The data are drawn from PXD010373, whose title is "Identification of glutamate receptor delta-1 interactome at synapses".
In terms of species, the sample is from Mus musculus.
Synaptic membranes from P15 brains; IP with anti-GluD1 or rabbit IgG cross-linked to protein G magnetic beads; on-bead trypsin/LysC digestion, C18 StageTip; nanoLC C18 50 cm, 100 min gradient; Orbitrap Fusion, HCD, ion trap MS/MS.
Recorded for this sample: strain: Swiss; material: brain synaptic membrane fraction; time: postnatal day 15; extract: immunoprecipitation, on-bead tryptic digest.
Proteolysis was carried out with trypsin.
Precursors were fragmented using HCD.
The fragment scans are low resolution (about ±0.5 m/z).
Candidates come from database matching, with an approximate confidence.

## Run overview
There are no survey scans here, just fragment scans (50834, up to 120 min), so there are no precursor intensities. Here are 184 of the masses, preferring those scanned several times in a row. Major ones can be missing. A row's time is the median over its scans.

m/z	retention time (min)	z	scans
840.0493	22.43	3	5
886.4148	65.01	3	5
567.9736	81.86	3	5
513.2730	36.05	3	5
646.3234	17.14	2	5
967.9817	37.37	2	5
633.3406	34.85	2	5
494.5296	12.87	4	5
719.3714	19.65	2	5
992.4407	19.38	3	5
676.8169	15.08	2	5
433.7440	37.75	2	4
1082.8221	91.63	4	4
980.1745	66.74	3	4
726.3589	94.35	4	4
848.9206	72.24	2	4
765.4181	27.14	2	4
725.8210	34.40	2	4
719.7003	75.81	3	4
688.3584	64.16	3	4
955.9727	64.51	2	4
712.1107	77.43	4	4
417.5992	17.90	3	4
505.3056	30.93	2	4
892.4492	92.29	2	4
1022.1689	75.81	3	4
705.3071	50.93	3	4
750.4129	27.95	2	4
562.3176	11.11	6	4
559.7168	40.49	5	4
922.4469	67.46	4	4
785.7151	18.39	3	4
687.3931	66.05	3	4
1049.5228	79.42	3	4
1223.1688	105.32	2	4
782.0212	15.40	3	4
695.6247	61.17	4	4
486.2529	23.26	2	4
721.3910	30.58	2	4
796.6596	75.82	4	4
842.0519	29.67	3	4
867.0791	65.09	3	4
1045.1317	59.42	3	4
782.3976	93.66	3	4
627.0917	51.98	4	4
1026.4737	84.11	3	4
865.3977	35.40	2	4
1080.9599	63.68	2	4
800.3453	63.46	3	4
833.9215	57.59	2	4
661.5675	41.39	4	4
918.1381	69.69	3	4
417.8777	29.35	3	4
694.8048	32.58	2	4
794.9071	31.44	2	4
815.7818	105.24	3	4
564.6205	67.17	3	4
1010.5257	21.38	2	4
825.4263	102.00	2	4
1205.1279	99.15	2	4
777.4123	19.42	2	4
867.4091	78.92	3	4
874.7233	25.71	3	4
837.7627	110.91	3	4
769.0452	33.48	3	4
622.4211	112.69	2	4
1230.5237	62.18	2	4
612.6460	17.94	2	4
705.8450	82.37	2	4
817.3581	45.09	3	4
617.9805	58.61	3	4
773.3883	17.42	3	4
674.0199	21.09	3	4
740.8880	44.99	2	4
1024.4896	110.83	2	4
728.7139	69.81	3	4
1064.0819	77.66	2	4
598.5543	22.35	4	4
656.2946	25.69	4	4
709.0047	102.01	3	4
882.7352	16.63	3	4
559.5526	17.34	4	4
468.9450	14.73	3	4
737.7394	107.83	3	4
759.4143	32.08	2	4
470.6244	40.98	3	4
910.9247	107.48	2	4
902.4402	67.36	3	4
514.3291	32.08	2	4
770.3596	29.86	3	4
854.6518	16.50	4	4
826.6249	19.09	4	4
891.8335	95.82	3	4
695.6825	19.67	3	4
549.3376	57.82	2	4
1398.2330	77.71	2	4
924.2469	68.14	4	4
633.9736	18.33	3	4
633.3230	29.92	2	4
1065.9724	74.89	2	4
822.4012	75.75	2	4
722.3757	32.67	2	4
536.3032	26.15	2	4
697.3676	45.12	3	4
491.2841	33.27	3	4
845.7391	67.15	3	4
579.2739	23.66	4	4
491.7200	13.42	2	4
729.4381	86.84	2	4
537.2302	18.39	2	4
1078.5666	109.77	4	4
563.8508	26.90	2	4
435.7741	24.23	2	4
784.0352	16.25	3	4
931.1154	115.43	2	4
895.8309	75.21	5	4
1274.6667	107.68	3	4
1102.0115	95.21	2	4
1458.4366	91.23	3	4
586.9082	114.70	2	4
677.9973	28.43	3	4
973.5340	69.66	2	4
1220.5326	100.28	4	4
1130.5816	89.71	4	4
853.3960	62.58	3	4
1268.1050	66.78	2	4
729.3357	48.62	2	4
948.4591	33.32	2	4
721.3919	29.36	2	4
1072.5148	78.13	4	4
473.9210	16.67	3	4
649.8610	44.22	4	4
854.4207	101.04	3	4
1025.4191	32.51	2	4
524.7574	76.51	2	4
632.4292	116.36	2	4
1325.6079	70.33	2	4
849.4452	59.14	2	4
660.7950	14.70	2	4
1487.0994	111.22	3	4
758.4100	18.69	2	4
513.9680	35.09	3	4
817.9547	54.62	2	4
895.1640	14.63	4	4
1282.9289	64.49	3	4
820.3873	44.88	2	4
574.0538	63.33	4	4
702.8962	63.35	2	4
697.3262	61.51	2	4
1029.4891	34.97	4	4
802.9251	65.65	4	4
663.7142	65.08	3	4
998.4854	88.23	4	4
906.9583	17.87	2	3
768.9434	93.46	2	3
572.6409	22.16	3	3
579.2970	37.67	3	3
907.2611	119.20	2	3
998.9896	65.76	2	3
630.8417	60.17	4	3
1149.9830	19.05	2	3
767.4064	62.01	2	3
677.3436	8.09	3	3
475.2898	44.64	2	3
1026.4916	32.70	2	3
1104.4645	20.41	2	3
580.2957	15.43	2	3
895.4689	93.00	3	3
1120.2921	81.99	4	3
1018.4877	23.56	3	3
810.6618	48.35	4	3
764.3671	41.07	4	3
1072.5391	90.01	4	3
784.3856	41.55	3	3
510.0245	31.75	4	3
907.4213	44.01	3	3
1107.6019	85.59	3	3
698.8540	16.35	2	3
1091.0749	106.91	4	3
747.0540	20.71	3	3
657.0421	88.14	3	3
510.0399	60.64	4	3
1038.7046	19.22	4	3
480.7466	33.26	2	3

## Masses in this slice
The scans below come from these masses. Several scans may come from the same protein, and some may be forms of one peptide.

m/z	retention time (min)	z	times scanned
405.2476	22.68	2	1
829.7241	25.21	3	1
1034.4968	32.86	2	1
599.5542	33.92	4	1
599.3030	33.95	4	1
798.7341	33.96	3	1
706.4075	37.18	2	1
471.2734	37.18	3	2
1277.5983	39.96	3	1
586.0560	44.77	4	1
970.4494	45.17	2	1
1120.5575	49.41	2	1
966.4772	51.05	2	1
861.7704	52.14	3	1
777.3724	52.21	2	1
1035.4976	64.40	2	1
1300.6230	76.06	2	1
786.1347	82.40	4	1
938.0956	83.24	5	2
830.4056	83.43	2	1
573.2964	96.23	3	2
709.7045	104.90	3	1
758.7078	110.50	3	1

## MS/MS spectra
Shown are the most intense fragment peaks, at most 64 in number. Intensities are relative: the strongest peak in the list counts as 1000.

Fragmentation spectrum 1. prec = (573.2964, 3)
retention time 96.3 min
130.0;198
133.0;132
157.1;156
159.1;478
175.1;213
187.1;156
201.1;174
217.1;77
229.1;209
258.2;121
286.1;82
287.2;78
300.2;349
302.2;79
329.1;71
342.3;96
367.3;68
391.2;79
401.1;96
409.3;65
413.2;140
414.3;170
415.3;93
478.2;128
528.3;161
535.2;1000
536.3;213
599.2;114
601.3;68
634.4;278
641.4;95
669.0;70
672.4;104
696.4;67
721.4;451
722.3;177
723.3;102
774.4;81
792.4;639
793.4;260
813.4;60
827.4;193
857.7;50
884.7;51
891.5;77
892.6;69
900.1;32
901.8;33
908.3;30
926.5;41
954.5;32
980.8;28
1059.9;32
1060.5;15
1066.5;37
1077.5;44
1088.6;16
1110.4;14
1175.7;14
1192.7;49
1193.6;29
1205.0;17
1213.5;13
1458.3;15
Rank 1: IDALLDWVASVGSSER
Confidence: near certain, 99%
Alternative assignments: nothing close
From: Actin cross-linking family 7 (Macf1, B1ARU4)
Explained peaks: 157.1 is y1-H2O | 159.1 is immonium W | 175.1 is y1 | 201.1 is a2 | 229.1 is b2 | 286.1 is y2-H2O | 300.2 is b3 | 391.2 is y3 | 413.2 is b4 | 414.3 is b7++ | 478.2 is y4 | 535.2 is y5 | 536.3 is y5 M+1 | 634.4 is y6 | 641.4 is b6 | 721.4 is y7 | 722.3 is y7 M+1 | 774.4 is y8-H2O | 792.4 is y8 | 793.4 is y8 M+1 | 827.4 is b7 | 891.5 is y9 | 926.5 is b8 | 1066.5 is b10-H2O | 1077.5 is y10 | 1192.7 is y11 | 1193.6 is y11 M+1

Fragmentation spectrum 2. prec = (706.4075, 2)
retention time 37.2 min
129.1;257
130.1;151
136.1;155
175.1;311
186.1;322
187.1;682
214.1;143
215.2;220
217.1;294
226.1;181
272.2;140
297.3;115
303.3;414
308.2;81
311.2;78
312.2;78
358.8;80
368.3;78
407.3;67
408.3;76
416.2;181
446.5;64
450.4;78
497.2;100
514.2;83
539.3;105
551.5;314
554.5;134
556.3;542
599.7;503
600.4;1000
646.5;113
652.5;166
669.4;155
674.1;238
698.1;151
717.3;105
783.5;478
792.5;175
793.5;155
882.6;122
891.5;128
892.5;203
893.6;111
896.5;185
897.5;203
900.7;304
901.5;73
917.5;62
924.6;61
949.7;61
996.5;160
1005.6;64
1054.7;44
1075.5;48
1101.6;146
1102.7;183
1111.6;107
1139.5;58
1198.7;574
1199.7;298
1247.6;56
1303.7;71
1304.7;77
Rank 1: NVPPIVFVQDKR
Confidence: near certain, 99%
Alternative assignments: nothing close
From: Putative ribosome-binding factor A, mitochondrial (Rbfa, Q6P3B9)
Explained peaks: 175.1 is y1 | 186.1 is a2 | 214.1 is b2 | 303.3 is y2 | 311.2 is b3 | 408.3 is b4 | 446.5 is y7++ | 551.5 is y9++ | 599.7 is y10++ | 792.5 is y6 | 891.5 is y7 | 1101.6 is y9 | 1198.7 is y10 | 1199.7 is y10 M+1

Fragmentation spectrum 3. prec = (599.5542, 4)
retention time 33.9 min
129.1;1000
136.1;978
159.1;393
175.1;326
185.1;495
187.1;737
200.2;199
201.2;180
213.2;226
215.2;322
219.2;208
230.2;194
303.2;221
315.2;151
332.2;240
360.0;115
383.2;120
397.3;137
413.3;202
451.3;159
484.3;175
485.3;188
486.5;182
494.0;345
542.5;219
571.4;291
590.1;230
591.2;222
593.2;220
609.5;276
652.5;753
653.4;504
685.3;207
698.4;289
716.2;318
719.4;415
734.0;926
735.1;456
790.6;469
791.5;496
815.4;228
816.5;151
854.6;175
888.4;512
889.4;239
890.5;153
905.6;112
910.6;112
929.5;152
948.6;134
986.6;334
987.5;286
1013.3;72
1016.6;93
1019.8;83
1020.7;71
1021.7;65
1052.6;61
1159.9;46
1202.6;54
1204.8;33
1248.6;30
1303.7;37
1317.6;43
Rank 1: APSVETMVLYTGEKPSEKDQGK via the M+1 peak
Confidence: near certain, 98%
Alternative assignments: nothing close
From: Large ribosomal subunit protein bL32m (Mrpl32, Q9DCI9)
Explained peaks: 129.1 is y1-H2O | 136.1 is immonium Y | 315.2 is y3-NH3 | 332.2 is y3 | 484.3 is b5 | 652.5 is y12++ | 698.4 is b7-H2O | 716.2 is b7 | 734.0 is y13++ | 790.6 is y14++ | 791.5 is y7 | 815.4 is b8 | 816.5 is b8 M+1 | 888.4 is y8 | 889.4 is y8 M+1 | 905.6 is y16++ | 910.6 is b17++ | 1016.6 is y9 | 1202.6 is y11 | 1303.7 is y12

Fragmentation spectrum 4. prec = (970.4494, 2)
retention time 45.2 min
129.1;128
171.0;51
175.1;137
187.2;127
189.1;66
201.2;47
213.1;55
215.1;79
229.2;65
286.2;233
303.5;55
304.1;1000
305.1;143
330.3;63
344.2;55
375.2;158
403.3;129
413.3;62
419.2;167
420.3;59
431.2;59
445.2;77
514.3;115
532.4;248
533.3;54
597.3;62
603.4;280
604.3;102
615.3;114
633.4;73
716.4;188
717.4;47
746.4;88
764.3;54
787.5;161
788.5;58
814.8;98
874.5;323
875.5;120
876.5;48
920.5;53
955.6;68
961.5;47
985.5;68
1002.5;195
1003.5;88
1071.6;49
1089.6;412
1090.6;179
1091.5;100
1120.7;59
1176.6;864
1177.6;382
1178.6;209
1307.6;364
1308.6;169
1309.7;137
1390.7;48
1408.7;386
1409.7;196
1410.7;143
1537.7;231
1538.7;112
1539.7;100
Rank 1: TSDVETMSSQSALALDER
Confidence: near certain, 99%
Alternative assignments: nothing close
From: Microtubule-associated protein 1B (Map1b, P14873)
Explained peaks: 171.0 is b2-H2O | 175.1 is y1 | 189.1 is b2 | 286.2 is y2-H2O or b3-H2O | 304.1 is y2 or b3 | 375.2 is a4 | 403.3 is b4 | 419.2 is y3 | 420.3 is y3 M+1 | 514.3 is b5-H2O or y4-H2O | 532.4 is y4 or b5 | 603.4 is y5 | 604.3 is y5 M+1 | 615.3 is b6-H2O | 633.4 is b6 | 716.4 is y6 | 717.4 is y6 M+1 | 746.4 is b7-H2O | 764.3 is b7 | 787.5 is y7 | 788.5 is y7 M+1 | 874.5 is y8 | 875.5 is y8 M+1 | 961.5 is parent-H2O++ | 985.5 is y9-NH3 | 1002.5 is y9 | 1003.5 is y9 M+1 | 1071.6 is y10-H2O | 1089.6 is y10 | 1090.6 is y10 M+1 | 1176.6 is y11 | 1177.6 is y11 M+1 | 1307.6 is y12 | 1308.6 is y12 M+1 | 1408.7 is y13 | 1409.7 is y13 M+1 | 1537.7 is y14 | 1538.7 is y14 M+1

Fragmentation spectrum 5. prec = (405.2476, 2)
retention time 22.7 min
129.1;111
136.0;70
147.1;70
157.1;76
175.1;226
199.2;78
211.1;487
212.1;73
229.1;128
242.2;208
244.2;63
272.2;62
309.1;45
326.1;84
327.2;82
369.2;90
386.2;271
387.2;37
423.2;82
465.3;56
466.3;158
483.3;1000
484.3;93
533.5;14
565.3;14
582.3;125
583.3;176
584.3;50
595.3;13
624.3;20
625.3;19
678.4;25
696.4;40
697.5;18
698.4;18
Rank 1: LLPVDPR
Confidence: very likely, 85%
Alternative assignments: LLVPDPR, long shot, 5%
The peaks leave doubt about the order of one residue pair.
From: ATPase family gene 2 protein homolog B (Afg2b, A0A7N9VSG0)
Explained peaks (best match): 157.1 is y1-H2O | 175.1 is y1 | 199.2 is a2 | 272.2 is y2 | 369.2 is y3-H2O | 423.2 is b4 | 565.3 is y5-H2O | 583.3 is y5 | 584.3 is y5 M+1 | 678.4 is y6-H2O | 696.4 is y6 | 697.5 is y6 M+1

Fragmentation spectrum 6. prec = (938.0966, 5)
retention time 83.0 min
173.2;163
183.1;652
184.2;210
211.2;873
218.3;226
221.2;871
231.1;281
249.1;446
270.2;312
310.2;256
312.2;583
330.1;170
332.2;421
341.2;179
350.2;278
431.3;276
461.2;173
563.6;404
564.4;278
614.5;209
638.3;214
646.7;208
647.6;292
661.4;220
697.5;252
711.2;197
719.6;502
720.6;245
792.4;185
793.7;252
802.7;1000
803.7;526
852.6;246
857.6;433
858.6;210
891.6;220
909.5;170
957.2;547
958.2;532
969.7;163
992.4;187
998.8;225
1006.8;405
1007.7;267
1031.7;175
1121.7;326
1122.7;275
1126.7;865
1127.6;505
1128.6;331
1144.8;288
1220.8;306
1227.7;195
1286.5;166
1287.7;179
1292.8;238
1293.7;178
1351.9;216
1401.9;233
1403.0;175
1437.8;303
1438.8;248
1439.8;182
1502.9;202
Rank 1: none found

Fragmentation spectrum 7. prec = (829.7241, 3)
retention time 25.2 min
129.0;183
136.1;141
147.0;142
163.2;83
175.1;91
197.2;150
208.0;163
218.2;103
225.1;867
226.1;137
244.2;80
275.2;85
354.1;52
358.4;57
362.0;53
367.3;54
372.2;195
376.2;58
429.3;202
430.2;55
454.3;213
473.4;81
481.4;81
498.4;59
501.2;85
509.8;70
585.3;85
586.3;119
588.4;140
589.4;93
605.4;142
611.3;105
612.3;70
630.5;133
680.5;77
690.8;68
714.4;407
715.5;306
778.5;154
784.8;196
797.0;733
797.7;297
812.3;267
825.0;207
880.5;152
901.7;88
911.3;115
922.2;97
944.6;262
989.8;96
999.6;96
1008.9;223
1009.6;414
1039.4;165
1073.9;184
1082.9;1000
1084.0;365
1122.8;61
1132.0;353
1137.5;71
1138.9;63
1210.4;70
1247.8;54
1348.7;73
Rank 1: QLSFSEDSDLSSDDILERSSQK via the M+1 peak
Confidence: toss-up, 45%
Alternative assignments: KQESEDTAKAGFWEEFESLQK, long shot, 5%; none of these, toss-up, 50%
Another sequence also explains some of the peaks.
From: [F-actin]-monooxygenase MICAL3 (Mical3, Q8CJ19), if the peptide is right
Explained peaks (best match): 129.0 is y1-H2O | 147.0 is y1 | 225.1 is y4++ or b2-NH3 | 275.2 is y2 | 362.0 is y3 | 605.4 is y5 or b11++ | 630.5 is y11-H2O++ | 797.0 is y14++ | 1009.6 is b9

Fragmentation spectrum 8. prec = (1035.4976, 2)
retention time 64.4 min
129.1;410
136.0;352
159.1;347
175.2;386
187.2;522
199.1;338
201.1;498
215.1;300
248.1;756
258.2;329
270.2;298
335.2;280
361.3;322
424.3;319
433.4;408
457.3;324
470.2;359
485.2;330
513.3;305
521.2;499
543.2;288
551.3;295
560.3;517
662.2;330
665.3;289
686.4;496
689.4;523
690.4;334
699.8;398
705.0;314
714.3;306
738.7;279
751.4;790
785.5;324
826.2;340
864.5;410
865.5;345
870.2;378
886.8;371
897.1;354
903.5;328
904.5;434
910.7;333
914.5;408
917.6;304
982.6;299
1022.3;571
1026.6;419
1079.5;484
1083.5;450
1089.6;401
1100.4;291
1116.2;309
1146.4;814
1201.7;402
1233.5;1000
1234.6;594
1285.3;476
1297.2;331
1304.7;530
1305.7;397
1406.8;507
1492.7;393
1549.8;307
Rank 1: GTGFGTGSTASGWDVEQALTK
Confidence: near certain, 99%
Alternative assignments: nothing close
From: Dual E2 ubiquitin-conjugating enzyme/E3 ubiquitin-protein ligase BIRC6 (Birc6, O88738)
Explained peaks: 129.1 is y1-H2O | 248.1 is y2 | 335.2 is a4 | 361.3 is y3 | 521.2 is b6 | 543.2 is y5-NH3 | 560.3 is y5 | 665.3 is b8 | 689.4 is y6 | 826.2 is y16++ | 903.5 is y8 | 1026.6 is parent-H2O++ | 1089.6 is y9 | 1146.4 is y10 | 1233.5 is y11 | 1234.6 is y11 M+1 | 1304.7 is y12 | 1305.7 is y12 M+1 | 1492.7 is y14 | 1549.8 is y15

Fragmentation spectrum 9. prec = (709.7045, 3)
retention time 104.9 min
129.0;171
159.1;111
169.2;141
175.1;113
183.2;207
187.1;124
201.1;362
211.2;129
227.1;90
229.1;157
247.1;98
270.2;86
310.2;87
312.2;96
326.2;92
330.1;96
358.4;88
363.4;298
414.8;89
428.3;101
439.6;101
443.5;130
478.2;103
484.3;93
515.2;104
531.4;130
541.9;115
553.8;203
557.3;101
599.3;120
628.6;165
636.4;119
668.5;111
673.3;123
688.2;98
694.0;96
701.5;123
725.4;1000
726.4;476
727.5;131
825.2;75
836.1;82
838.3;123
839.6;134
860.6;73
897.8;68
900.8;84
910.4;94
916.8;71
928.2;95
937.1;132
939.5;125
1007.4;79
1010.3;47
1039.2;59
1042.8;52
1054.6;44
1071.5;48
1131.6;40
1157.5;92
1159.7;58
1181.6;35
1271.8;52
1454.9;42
Rank 1: DLTTELSWELTIPPEVQR
Confidence: near certain, 99%
Alternative assignments: nothing close
From: ER membrane protein complex subunit 1 (Emc1, Q8C7X2)
Explained peaks: 159.1 is immonium W | 175.1 is y1 | 201.1 is a2 | 211.2 is b2-H2O | 229.1 is b2 | 312.2 is b3-H2O | 330.1 is b3 | 363.4 is y6++ | 531.4 is y4 | 636.4 is b11-H2O++ | 673.3 is b6 | 725.4 is y6 | 726.4 is y6 M+1 | 939.5 is y8 | 1181.6 is y10 | 1454.9 is y12

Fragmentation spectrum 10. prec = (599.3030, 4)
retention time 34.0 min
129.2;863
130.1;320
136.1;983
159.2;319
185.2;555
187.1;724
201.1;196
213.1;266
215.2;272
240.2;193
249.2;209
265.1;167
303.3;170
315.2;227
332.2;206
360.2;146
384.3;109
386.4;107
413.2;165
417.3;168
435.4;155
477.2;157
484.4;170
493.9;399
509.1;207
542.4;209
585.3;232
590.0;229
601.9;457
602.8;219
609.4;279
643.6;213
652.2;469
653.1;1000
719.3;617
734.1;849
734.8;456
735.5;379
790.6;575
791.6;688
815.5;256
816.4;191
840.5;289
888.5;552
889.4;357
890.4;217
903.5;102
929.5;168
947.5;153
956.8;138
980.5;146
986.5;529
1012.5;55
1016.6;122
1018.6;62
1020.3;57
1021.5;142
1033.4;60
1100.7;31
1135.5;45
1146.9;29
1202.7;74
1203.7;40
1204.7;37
Rank 1: APSVETMVLYTGEKPSEKDQGK
Confidence: near certain, 98%
Alternative assignments: nothing close
From: Large ribosomal subunit protein bL32m (Mrpl32, Q9DCI9)
Explained peaks: 129.2 is y1-H2O | 136.1 is immonium Y | 315.2 is y3-NH3 | 332.2 is y3 | 435.4 is y12+++ | 484.4 is b5 | 509.1 is y9++ | 585.3 is b6 | 601.9 is y11++ | 643.6 is y12-H2O++ | 652.2 is y12++ | 734.1 is y13++ | 790.6 is y14++ | 791.6 is y7 | 815.5 is b8 | 888.5 is y8 | 889.4 is y8 M+1 | 1016.6 is y9 | 1020.3 is y18++ | 1202.7 is y11 | 1203.7 is y11 M+1

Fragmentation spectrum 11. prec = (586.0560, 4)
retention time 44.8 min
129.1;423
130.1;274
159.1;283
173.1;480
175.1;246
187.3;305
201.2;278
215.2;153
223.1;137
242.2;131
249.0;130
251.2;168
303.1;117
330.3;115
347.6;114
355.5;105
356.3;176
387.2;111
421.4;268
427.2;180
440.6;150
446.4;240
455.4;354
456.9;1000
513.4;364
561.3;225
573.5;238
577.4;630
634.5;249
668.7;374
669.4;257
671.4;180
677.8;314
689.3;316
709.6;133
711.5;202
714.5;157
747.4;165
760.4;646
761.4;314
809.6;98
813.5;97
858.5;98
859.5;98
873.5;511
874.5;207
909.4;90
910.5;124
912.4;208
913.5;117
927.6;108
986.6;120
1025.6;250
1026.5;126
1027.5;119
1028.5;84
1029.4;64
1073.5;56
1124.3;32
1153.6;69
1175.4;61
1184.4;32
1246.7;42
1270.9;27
Rank 1: SRIHAEFALQNSLLAQEEQR via the M+1 peak
Confidence: near certain, 99%
Alternative assignments: nothing close
From: E3 ubiquitin-protein ligase TRIM21 (Trim21, Q62191)
Explained peaks: 175.1 is y1 | 303.1 is y2 | 347.6 is b6++ | 421.4 is b7++ | 456.9 is b8++ | 513.4 is b9++ | 561.3 is y4 | 577.4 is b10++ | 634.5 is b11++ | 671.4 is y5-H2O | 677.8 is b12++ | 689.3 is y5 | 760.4 is y6 | 761.4 is y6 M+1 | 873.5 is y7 | 874.5 is y7 M+1 | 912.4 is b8 | 913.5 is b8 M+1 | 986.6 is y8 | 1025.6 is b9 | 1026.5 is b9 M+1 | 1073.5 is y9 | 1153.6 is b10

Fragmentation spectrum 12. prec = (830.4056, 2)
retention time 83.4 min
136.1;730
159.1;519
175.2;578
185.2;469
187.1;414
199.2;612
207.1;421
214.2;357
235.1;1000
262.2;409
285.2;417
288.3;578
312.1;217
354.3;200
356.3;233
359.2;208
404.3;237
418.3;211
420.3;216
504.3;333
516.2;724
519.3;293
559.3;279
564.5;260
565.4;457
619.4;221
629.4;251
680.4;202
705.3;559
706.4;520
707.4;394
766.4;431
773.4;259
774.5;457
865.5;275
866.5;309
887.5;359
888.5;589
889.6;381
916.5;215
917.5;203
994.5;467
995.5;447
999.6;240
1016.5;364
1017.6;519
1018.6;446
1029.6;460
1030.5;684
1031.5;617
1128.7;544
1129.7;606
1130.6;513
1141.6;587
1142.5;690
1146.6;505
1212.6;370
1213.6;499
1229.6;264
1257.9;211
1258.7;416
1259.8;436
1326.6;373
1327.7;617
Rank 1: YAVNAFEVFDIESR
Confidence: near certain, 99%
Alternative assignments: nothing close
From: Kelch domain-containing protein 8A (Klhdc8a, Q91XA8)
Explained peaks: 175.2 is y1 | 207.1 is a2 | 235.1 is b2 | 262.2 is y2 | 420.3 is a4 | 504.3 is y4 | 519.3 is b5 | 619.4 is y5 | 766.4 is y6 | 865.5 is y7 | 994.5 is y8 | 1141.6 is y9 | 1212.6 is y10 | 1326.6 is y11

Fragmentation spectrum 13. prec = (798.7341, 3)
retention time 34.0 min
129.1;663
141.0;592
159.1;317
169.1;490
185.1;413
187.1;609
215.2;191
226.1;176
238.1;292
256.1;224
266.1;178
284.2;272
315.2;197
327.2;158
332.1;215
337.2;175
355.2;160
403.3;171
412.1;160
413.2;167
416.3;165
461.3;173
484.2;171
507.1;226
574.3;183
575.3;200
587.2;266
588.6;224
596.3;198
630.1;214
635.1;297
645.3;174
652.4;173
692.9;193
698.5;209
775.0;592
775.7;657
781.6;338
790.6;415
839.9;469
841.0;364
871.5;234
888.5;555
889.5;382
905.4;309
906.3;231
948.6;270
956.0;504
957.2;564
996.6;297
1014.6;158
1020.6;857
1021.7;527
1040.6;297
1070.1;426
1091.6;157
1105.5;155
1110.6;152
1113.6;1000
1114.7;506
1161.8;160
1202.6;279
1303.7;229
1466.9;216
The same neutral mass as scan 10, in a different charge state and at about the same time. Recurring here: that scan's b5, y3, y8, y11, y12++, y14++ and y18++.
Rank 1: APSVETMVLYTGEKPSEKDQGK
Confidence: near certain, 99%
Alternative assignments: nothing close
From: Large ribosomal subunit protein bL32m (Mrpl32, Q9DCI9)
Explained peaks: 129.1 is y1-H2O | 141.0 is a2 | 169.1 is b2 | 238.1 is b3-H2O | 256.1 is b3 | 315.2 is y3-NH3 | 327.2 is a4 | 332.1 is y3 | 337.2 is b4-H2O | 355.2 is b4 | 484.2 is b5 | 575.3 is y5 | 652.4 is y12++ | 790.6 is y14++ | 839.9 is y15++ | 871.5 is y8-NH3 | 888.5 is y8 | 889.5 is y8 M+1 | 905.4 is y16++ | 956.0 is y17++ | 1020.6 is y18++ | 1070.1 is y19++ | 1091.6 is b10 | 1113.6 is y20++ | 1202.6 is y11 | 1303.7 is y12 | 1466.9 is y13

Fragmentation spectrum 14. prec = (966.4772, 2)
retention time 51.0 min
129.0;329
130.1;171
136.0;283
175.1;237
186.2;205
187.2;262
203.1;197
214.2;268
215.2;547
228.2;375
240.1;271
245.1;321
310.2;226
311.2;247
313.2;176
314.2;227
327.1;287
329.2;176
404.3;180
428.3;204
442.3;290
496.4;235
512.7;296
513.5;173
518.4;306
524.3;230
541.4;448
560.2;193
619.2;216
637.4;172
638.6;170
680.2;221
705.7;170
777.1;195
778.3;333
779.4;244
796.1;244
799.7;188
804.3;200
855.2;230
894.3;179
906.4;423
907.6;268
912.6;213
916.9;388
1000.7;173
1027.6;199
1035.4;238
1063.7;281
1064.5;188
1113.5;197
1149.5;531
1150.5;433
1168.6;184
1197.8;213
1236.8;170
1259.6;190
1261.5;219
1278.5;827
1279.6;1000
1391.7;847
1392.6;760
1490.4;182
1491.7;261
Rank 1: LTLNVIENEQMENTQR
Confidence: near certain, 99%
Alternative assignments: nothing close
From: Semaphorin-3D (Sema3d, Q8BH34)
Explained peaks: 175.1 is y1 | 187.2 is a2 | 215.2 is b2 | 310.2 is b3-H2O | 311.2 is b3-NH3 | 404.3 is y3 | 442.3 is b4 | 518.4 is y4 or y8++ | 524.3 is b5-NH3 | 541.4 is b5 | 637.4 is b6-NH3 | 778.3 is y6 | 906.4 is y7 | 1035.4 is y8 | 1149.5 is y9 | 1150.5 is y9 M+1 | 1261.5 is y10-NH3 | 1278.5 is y10 | 1391.7 is y11 | 1392.6 is y11 M+1

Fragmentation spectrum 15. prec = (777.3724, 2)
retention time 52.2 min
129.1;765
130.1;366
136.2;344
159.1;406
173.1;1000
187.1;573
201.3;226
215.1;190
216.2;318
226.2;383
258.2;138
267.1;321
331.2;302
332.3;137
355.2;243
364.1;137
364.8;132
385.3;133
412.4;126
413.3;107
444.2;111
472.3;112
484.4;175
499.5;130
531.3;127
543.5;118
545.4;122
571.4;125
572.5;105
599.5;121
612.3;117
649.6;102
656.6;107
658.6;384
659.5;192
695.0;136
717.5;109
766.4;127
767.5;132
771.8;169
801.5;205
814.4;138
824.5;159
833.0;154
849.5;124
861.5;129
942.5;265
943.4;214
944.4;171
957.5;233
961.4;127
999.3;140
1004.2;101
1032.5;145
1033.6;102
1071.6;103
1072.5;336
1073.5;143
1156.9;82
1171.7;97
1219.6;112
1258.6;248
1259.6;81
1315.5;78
Rank 1: MYSVDGVSDDVPIR via the M+1 peak
Confidence: very likely, 90%
Alternative assignments: nothing close
From: NMDA receptor synaptonuclear signaling and neuronal migration factor (Nsmf, Q99NF2)
Explained peaks: 136.2 is immonium Y | 267.1 is a2 | 385.3 is y3 | 484.4 is y4 | 599.5 is y5 | 801.5 is y7 | 957.5 is y9 | 1072.5 is y10 | 1073.5 is y10 M+1 | 1171.7 is y11 | 1258.6 is y12 | 1259.6 is y12 M+1

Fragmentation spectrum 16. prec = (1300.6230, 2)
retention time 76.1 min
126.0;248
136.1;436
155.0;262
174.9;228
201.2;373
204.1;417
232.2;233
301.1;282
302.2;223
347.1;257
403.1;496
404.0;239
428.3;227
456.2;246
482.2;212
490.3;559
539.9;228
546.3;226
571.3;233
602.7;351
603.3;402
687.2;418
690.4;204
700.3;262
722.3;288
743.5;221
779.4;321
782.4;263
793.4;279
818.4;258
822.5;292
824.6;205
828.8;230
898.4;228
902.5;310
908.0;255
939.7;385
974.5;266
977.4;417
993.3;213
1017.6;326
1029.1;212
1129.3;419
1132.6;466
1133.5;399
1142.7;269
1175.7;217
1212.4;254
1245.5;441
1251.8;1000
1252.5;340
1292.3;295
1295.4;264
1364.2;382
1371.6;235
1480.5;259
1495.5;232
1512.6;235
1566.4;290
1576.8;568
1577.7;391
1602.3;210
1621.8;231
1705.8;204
Rank 1: TVYSSSTAVQSDEIDLSDVLSGNGR
Confidence: very likely, 90%
Alternative assignments: nothing close
From: Dual E2 ubiquitin-conjugating enzyme/E3 ubiquitin-protein ligase BIRC6 (Birc6, O88738)
Explained peaks: 136.1 is immonium Y | 201.2 is b2 | 232.2 is y2 | 403.1 is y4 | 490.3 is y5 | 603.3 is y6 | 779.4 is b8-H2O | 902.5 is y17++ | 1017.6 is y10 | 1132.6 is y11 | 1133.5 is y11 M+1 | 1245.5 is y12 | 1576.8 is y15 | 1577.7 is y15 M+1

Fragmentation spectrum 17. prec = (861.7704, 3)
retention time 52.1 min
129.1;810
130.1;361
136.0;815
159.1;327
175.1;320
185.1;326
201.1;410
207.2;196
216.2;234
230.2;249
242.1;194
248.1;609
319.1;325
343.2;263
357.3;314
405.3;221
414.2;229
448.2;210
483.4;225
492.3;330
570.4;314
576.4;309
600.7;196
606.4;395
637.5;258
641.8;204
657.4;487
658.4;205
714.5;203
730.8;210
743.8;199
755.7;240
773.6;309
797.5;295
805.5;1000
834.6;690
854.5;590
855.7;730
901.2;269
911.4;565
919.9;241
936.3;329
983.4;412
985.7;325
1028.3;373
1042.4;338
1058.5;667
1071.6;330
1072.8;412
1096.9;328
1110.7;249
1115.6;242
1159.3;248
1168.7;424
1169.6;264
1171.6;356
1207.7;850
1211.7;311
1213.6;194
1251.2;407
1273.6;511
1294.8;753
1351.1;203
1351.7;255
Rank 1: KLGGDVSPTQIDVSQFGSFKEDTK
Confidence: near certain, 99%
Alternative assignments: nothing close
From: Microtubule-associated protein 1B (Map1b, P14873)
Explained peaks: 129.1 is y1-H2O | 230.2 is y2-H2O | 242.1 is b2 | 248.1 is y2 | 492.3 is y4 | 570.4 is b6 | 606.4 is b12++ | 657.4 is b7 | 658.4 is b7 M+1 | 854.5 is y7 | 911.4 is y8 | 983.4 is b10 | 1058.5 is y9 | 1168.7 is b22++ | 1171.6 is y22++ | 1211.7 is b12 | 1273.6 is y11

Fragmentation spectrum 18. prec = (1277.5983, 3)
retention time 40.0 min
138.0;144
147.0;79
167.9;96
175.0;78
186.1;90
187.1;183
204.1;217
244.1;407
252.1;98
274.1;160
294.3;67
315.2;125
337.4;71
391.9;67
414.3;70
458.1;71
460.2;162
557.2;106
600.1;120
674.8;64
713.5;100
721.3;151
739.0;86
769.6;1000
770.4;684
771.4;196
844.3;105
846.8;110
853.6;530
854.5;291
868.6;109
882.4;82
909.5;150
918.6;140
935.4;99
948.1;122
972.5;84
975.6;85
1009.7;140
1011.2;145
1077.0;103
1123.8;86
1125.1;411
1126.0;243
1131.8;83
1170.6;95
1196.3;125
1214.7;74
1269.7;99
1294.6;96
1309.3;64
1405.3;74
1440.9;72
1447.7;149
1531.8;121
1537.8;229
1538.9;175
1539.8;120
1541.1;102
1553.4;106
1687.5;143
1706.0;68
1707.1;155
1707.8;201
Rank 1: GEGESPPVNGTDEAAGATGDAIEPAPPSQEAEAKGEVAPK
Confidence: very likely, 90%
Alternative assignments: nothing close
From: MARCKS-related protein (Marcksl1, P28667)
Explained peaks: 147.0 is y1 | 187.1 is b2 | 244.1 is y2 | 315.2 is y3 | 414.3 is y4 | 460.2 is b5 | 557.2 is b6 | 769.6 is y15++ | 853.6 is y17++ | 1196.3 is b26++ | 1440.9 is y14 | 1537.8 is y15 | 1538.9 is y15 M+1 | 1706.0 is y17

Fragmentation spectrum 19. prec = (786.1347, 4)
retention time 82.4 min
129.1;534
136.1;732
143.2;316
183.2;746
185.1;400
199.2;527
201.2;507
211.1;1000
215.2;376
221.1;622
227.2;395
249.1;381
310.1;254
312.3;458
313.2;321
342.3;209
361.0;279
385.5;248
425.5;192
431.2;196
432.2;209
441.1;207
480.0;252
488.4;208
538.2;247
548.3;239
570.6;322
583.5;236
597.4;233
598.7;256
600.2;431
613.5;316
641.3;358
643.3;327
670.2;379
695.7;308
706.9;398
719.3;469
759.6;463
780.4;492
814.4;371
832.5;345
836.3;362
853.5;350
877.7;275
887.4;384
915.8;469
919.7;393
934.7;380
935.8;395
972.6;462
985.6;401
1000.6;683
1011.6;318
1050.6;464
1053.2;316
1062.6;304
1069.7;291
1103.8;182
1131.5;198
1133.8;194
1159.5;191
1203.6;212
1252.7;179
Rank 1: WLPGSQEQDVTWYDPSSTEVTPQLHIK
Confidence: likely, 80%
Alternative assignments: none of these, long shot, 20%
From: Sorbin and SH3 domain containing 2 (Sorbs2, A0A5F8MPQ4), if the peptide is right
Explained peaks: 129.1 is y1-H2O | 136.1 is immonium Y | 199.2 is y3++ or b3++ | 480.0 is y13+++ | 583.5 is y10++ | 719.3 is y13++ | 836.3 is y7 | 853.5 is b14++ | 935.8 is y8 | 1103.8 is b19++ | 1252.7 is y11

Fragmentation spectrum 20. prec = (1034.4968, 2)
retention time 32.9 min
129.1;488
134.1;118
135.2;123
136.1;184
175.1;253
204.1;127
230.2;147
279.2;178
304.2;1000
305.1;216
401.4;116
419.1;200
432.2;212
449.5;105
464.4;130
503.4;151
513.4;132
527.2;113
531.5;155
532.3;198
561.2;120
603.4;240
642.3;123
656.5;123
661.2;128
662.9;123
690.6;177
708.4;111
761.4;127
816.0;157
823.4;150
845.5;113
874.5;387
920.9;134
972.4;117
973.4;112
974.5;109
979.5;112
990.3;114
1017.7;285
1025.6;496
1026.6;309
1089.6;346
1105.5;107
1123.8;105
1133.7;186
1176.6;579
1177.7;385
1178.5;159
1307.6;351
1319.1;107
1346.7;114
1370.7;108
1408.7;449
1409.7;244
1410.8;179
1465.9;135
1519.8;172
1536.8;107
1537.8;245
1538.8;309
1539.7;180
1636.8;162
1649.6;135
Compared with scan 4, the neutral mass is about 128.09 Da heavier. Shared peaks include that scan's y3, y5, y8, y10, y11, y12, y13 and y14. Moved by the same mass: scan 4's b6 to 761.4 (b7 here).
Rank 1: KTSDVETMSSQSALALDER
Confidence: near certain, 99%
Alternative assignments: nothing close
From: Microtubule-associated protein 1B (Map1b, P14873)
Explained peaks: 175.1 is y1 | 230.2 is b2 | 304.2 is y2 | 419.1 is y3 | 432.2 is b4 | 513.4 is b5-H2O | 532.3 is y4 | 603.4 is y5 | 642.3 is b6-H2O | 761.4 is b7 | 874.5 is y8 | 979.5 is b9 | 1025.6 is parent-H2O++ | 1089.6 is y10 | 1176.6 is y11 | 1177.7 is y11 M+1 | 1307.6 is y12 | 1408.7 is y13 | 1409.7 is y13 M+1 | 1519.8 is y14-H2O or b15-NH3 | 1536.8 is b15 | 1537.8 is y14 | 1636.8 is y15

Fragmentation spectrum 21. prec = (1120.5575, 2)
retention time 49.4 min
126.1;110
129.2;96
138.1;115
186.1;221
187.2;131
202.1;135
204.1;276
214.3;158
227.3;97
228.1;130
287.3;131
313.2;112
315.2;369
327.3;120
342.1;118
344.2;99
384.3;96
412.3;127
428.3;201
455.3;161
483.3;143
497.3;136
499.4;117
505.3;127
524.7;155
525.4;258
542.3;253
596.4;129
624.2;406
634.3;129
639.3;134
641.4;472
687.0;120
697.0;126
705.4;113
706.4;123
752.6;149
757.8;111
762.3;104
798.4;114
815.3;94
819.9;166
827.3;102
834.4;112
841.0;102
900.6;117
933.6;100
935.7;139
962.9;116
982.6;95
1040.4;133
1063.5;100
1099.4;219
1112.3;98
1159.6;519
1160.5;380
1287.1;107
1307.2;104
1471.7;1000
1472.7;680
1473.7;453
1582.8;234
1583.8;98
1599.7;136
Rank 1: SGGLLNVQPSQPEVEAETAEGK
Confidence: near certain, 99%
Alternative assignments: nothing close
From: KN motif and ankyrin repeat domains 1 (Kank1, E9Q238)
Explained peaks: 129.2 is y1-H2O | 186.1 is y2-H2O | 202.1 is b3 | 204.1 is y2 | 315.2 is b4 | 428.3 is b5 | 505.3 is y5 | 525.4 is b6-NH3 | 542.3 is b6 | 634.3 is y6 | 641.4 is b7 | 705.4 is y7 | 834.4 is y8 | 933.6 is y9 | 1063.5 is b11-H2O | 1159.6 is y11 | 1160.5 is y11 M+1 | 1471.7 is y14 | 1472.7 is y14 M+1 | 1599.7 is y15

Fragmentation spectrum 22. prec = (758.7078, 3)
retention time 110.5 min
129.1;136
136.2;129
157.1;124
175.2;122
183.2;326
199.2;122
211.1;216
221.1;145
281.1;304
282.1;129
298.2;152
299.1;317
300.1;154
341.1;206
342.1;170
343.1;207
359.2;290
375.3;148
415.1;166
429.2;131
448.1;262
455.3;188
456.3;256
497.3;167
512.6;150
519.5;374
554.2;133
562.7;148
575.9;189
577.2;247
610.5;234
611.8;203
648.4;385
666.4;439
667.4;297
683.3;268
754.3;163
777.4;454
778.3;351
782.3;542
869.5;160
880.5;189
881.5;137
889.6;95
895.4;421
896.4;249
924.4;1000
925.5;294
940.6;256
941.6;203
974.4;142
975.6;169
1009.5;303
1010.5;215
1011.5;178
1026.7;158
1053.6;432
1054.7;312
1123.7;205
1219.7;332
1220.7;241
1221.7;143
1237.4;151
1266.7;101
Rank 1: HDMIGEVILDNLFEASDLSR
Confidence: near certain, 99%
Alternative assignments: nothing close
From: Synaptotagmin-6 (Syt6, Q9R0N8)
Explained peaks: 157.1 is y1-H2O | 175.2 is y1 | 375.3 is y3 | 497.3 is b4 | 519.5 is y9++ | 554.2 is b5 | 562.7 is b10++ | 577.2 is y5 | 610.5 is b11-H2O++ | 648.4 is y6 | 683.3 is b6 | 754.3 is a7 | 777.4 is y7 | 782.3 is b7 | 889.6 is y16++ | 895.4 is b8 | 896.4 is b8 M+1 | 924.4 is y8 | 925.5 is y8 M+1 | 1123.7 is b10 | 1237.4 is b11 | 1266.7 is y11

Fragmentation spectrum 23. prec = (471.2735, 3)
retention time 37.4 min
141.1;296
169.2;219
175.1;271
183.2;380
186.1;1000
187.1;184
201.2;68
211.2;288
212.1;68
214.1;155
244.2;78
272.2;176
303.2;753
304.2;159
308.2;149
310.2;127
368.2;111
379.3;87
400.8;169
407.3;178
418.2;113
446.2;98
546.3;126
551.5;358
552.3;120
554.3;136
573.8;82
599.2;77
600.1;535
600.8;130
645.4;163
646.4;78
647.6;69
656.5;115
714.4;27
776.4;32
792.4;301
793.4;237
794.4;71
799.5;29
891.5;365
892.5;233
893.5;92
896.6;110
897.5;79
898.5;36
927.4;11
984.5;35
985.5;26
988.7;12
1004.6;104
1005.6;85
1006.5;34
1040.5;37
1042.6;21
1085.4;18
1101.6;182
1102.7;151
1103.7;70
The same neutral mass as scan 2, in a different charge state and at about the same time. Recurring here: that scan's y1, y2, y6, y7, y7++, y9, y9++ and y10++.
Rank 1: NVPPIVFVQDKR
Confidence: near certain, 99%
Alternative assignments: nothing close
From: Putative ribosome-binding factor A, mitochondrial (Rbfa, Q6P3B9)
Explained peaks: 175.1 is y1 | 186.1 is a2 | 214.1 is b2 | 303.2 is y2 | 368.2 is y9+++ | 418.2 is y3 | 446.2 is y7++ | 546.3 is y4 | 551.5 is y9++ | 600.1 is y10++ | 645.4 is y5 | 646.4 is y5 M+1 | 792.4 is y6 | 891.5 is y7 | 892.5 is y7 M+1 | 1004.6 is y8 | 1005.6 is y8 M+1 | 1101.6 is y9 | 1102.7 is y9 M+1

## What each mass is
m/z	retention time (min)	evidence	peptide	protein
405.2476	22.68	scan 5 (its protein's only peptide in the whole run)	LLPVDPR	Afg2b (rests on one peptide)
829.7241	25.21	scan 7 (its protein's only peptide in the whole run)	QLSFSEDSDLSSDDILERSSQK via the M+1 peak (only a guess)	Mical3, if the peptide is right (rests on one peptide)
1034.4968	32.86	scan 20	KTSDVETMSSQSALALDER	Map1b
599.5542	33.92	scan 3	APSVETMVLYTGEKPSEKDQGK via the M+1 peak	Mrpl32
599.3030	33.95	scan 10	APSVETMVLYTGEKPSEKDQGK	Mrpl32
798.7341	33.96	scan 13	APSVETMVLYTGEKPSEKDQGK	Mrpl32
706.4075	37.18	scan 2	NVPPIVFVQDKR	Rbfa
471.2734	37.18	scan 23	NVPPIVFVQDKR	Rbfa
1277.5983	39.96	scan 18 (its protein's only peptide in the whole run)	GEGESPPVNGTDEAAGATGDAIEPAPPSQEAEAKGEVAPK	Marcksl1 (rests on one peptide)
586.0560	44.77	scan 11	SRIHAEFALQNSLLAQEEQR via the M+1 peak	Trim21
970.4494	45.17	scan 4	TSDVETMSSQSALALDER	Map1b
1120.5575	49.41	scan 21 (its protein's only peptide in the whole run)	SGGLLNVQPSQPEVEAETAEGK	Kank1 (rests on one peptide)
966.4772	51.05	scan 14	LTLNVIENEQMENTQR	Sema3d
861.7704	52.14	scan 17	KLGGDVSPTQIDVSQFGSFKEDTK	Map1b
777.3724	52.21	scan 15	MYSVDGVSDDVPIR via the M+1 peak	Nsmf
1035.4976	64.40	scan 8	GTGFGTGSTASGWDVEQALTK	Birc6
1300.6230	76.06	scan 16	TVYSSSTAVQSDEIDLSDVLSGNGR	Birc6
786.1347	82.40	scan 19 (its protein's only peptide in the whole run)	WLPGSQEQDVTWYDPSSTEVTPQLHIK (uncertain)	Sorbs2, if the peptide is right (rests on one peptide)
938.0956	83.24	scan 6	not assigned	-
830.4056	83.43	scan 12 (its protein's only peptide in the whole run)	YAVNAFEVFDIESR	Klhdc8a (rests on one peptide)
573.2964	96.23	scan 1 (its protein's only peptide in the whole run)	IDALLDWVASVGSSER	Macf1 (rests on one peptide)
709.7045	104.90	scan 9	DLTTELSWELTIPPEVQR	Emc1
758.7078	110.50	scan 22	HDMIGEVILDNLFEASDLSR	Syt6

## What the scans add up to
- Scans 4, 17 and 20: 3 peptides of Microtubule-associated protein 1B (Map1b, P14873). These scans cover residues 1472-1514 of its 2464 residues.
- Scans 8 and 16: 2 peptides of Dual E2 ubiquitin-conjugating enzyme/E3 ubiquitin-protein ligase BIRC6 (Birc6, O88738). These scans cover residues 1524-1548 and 4316-4336 of its 4882 residues.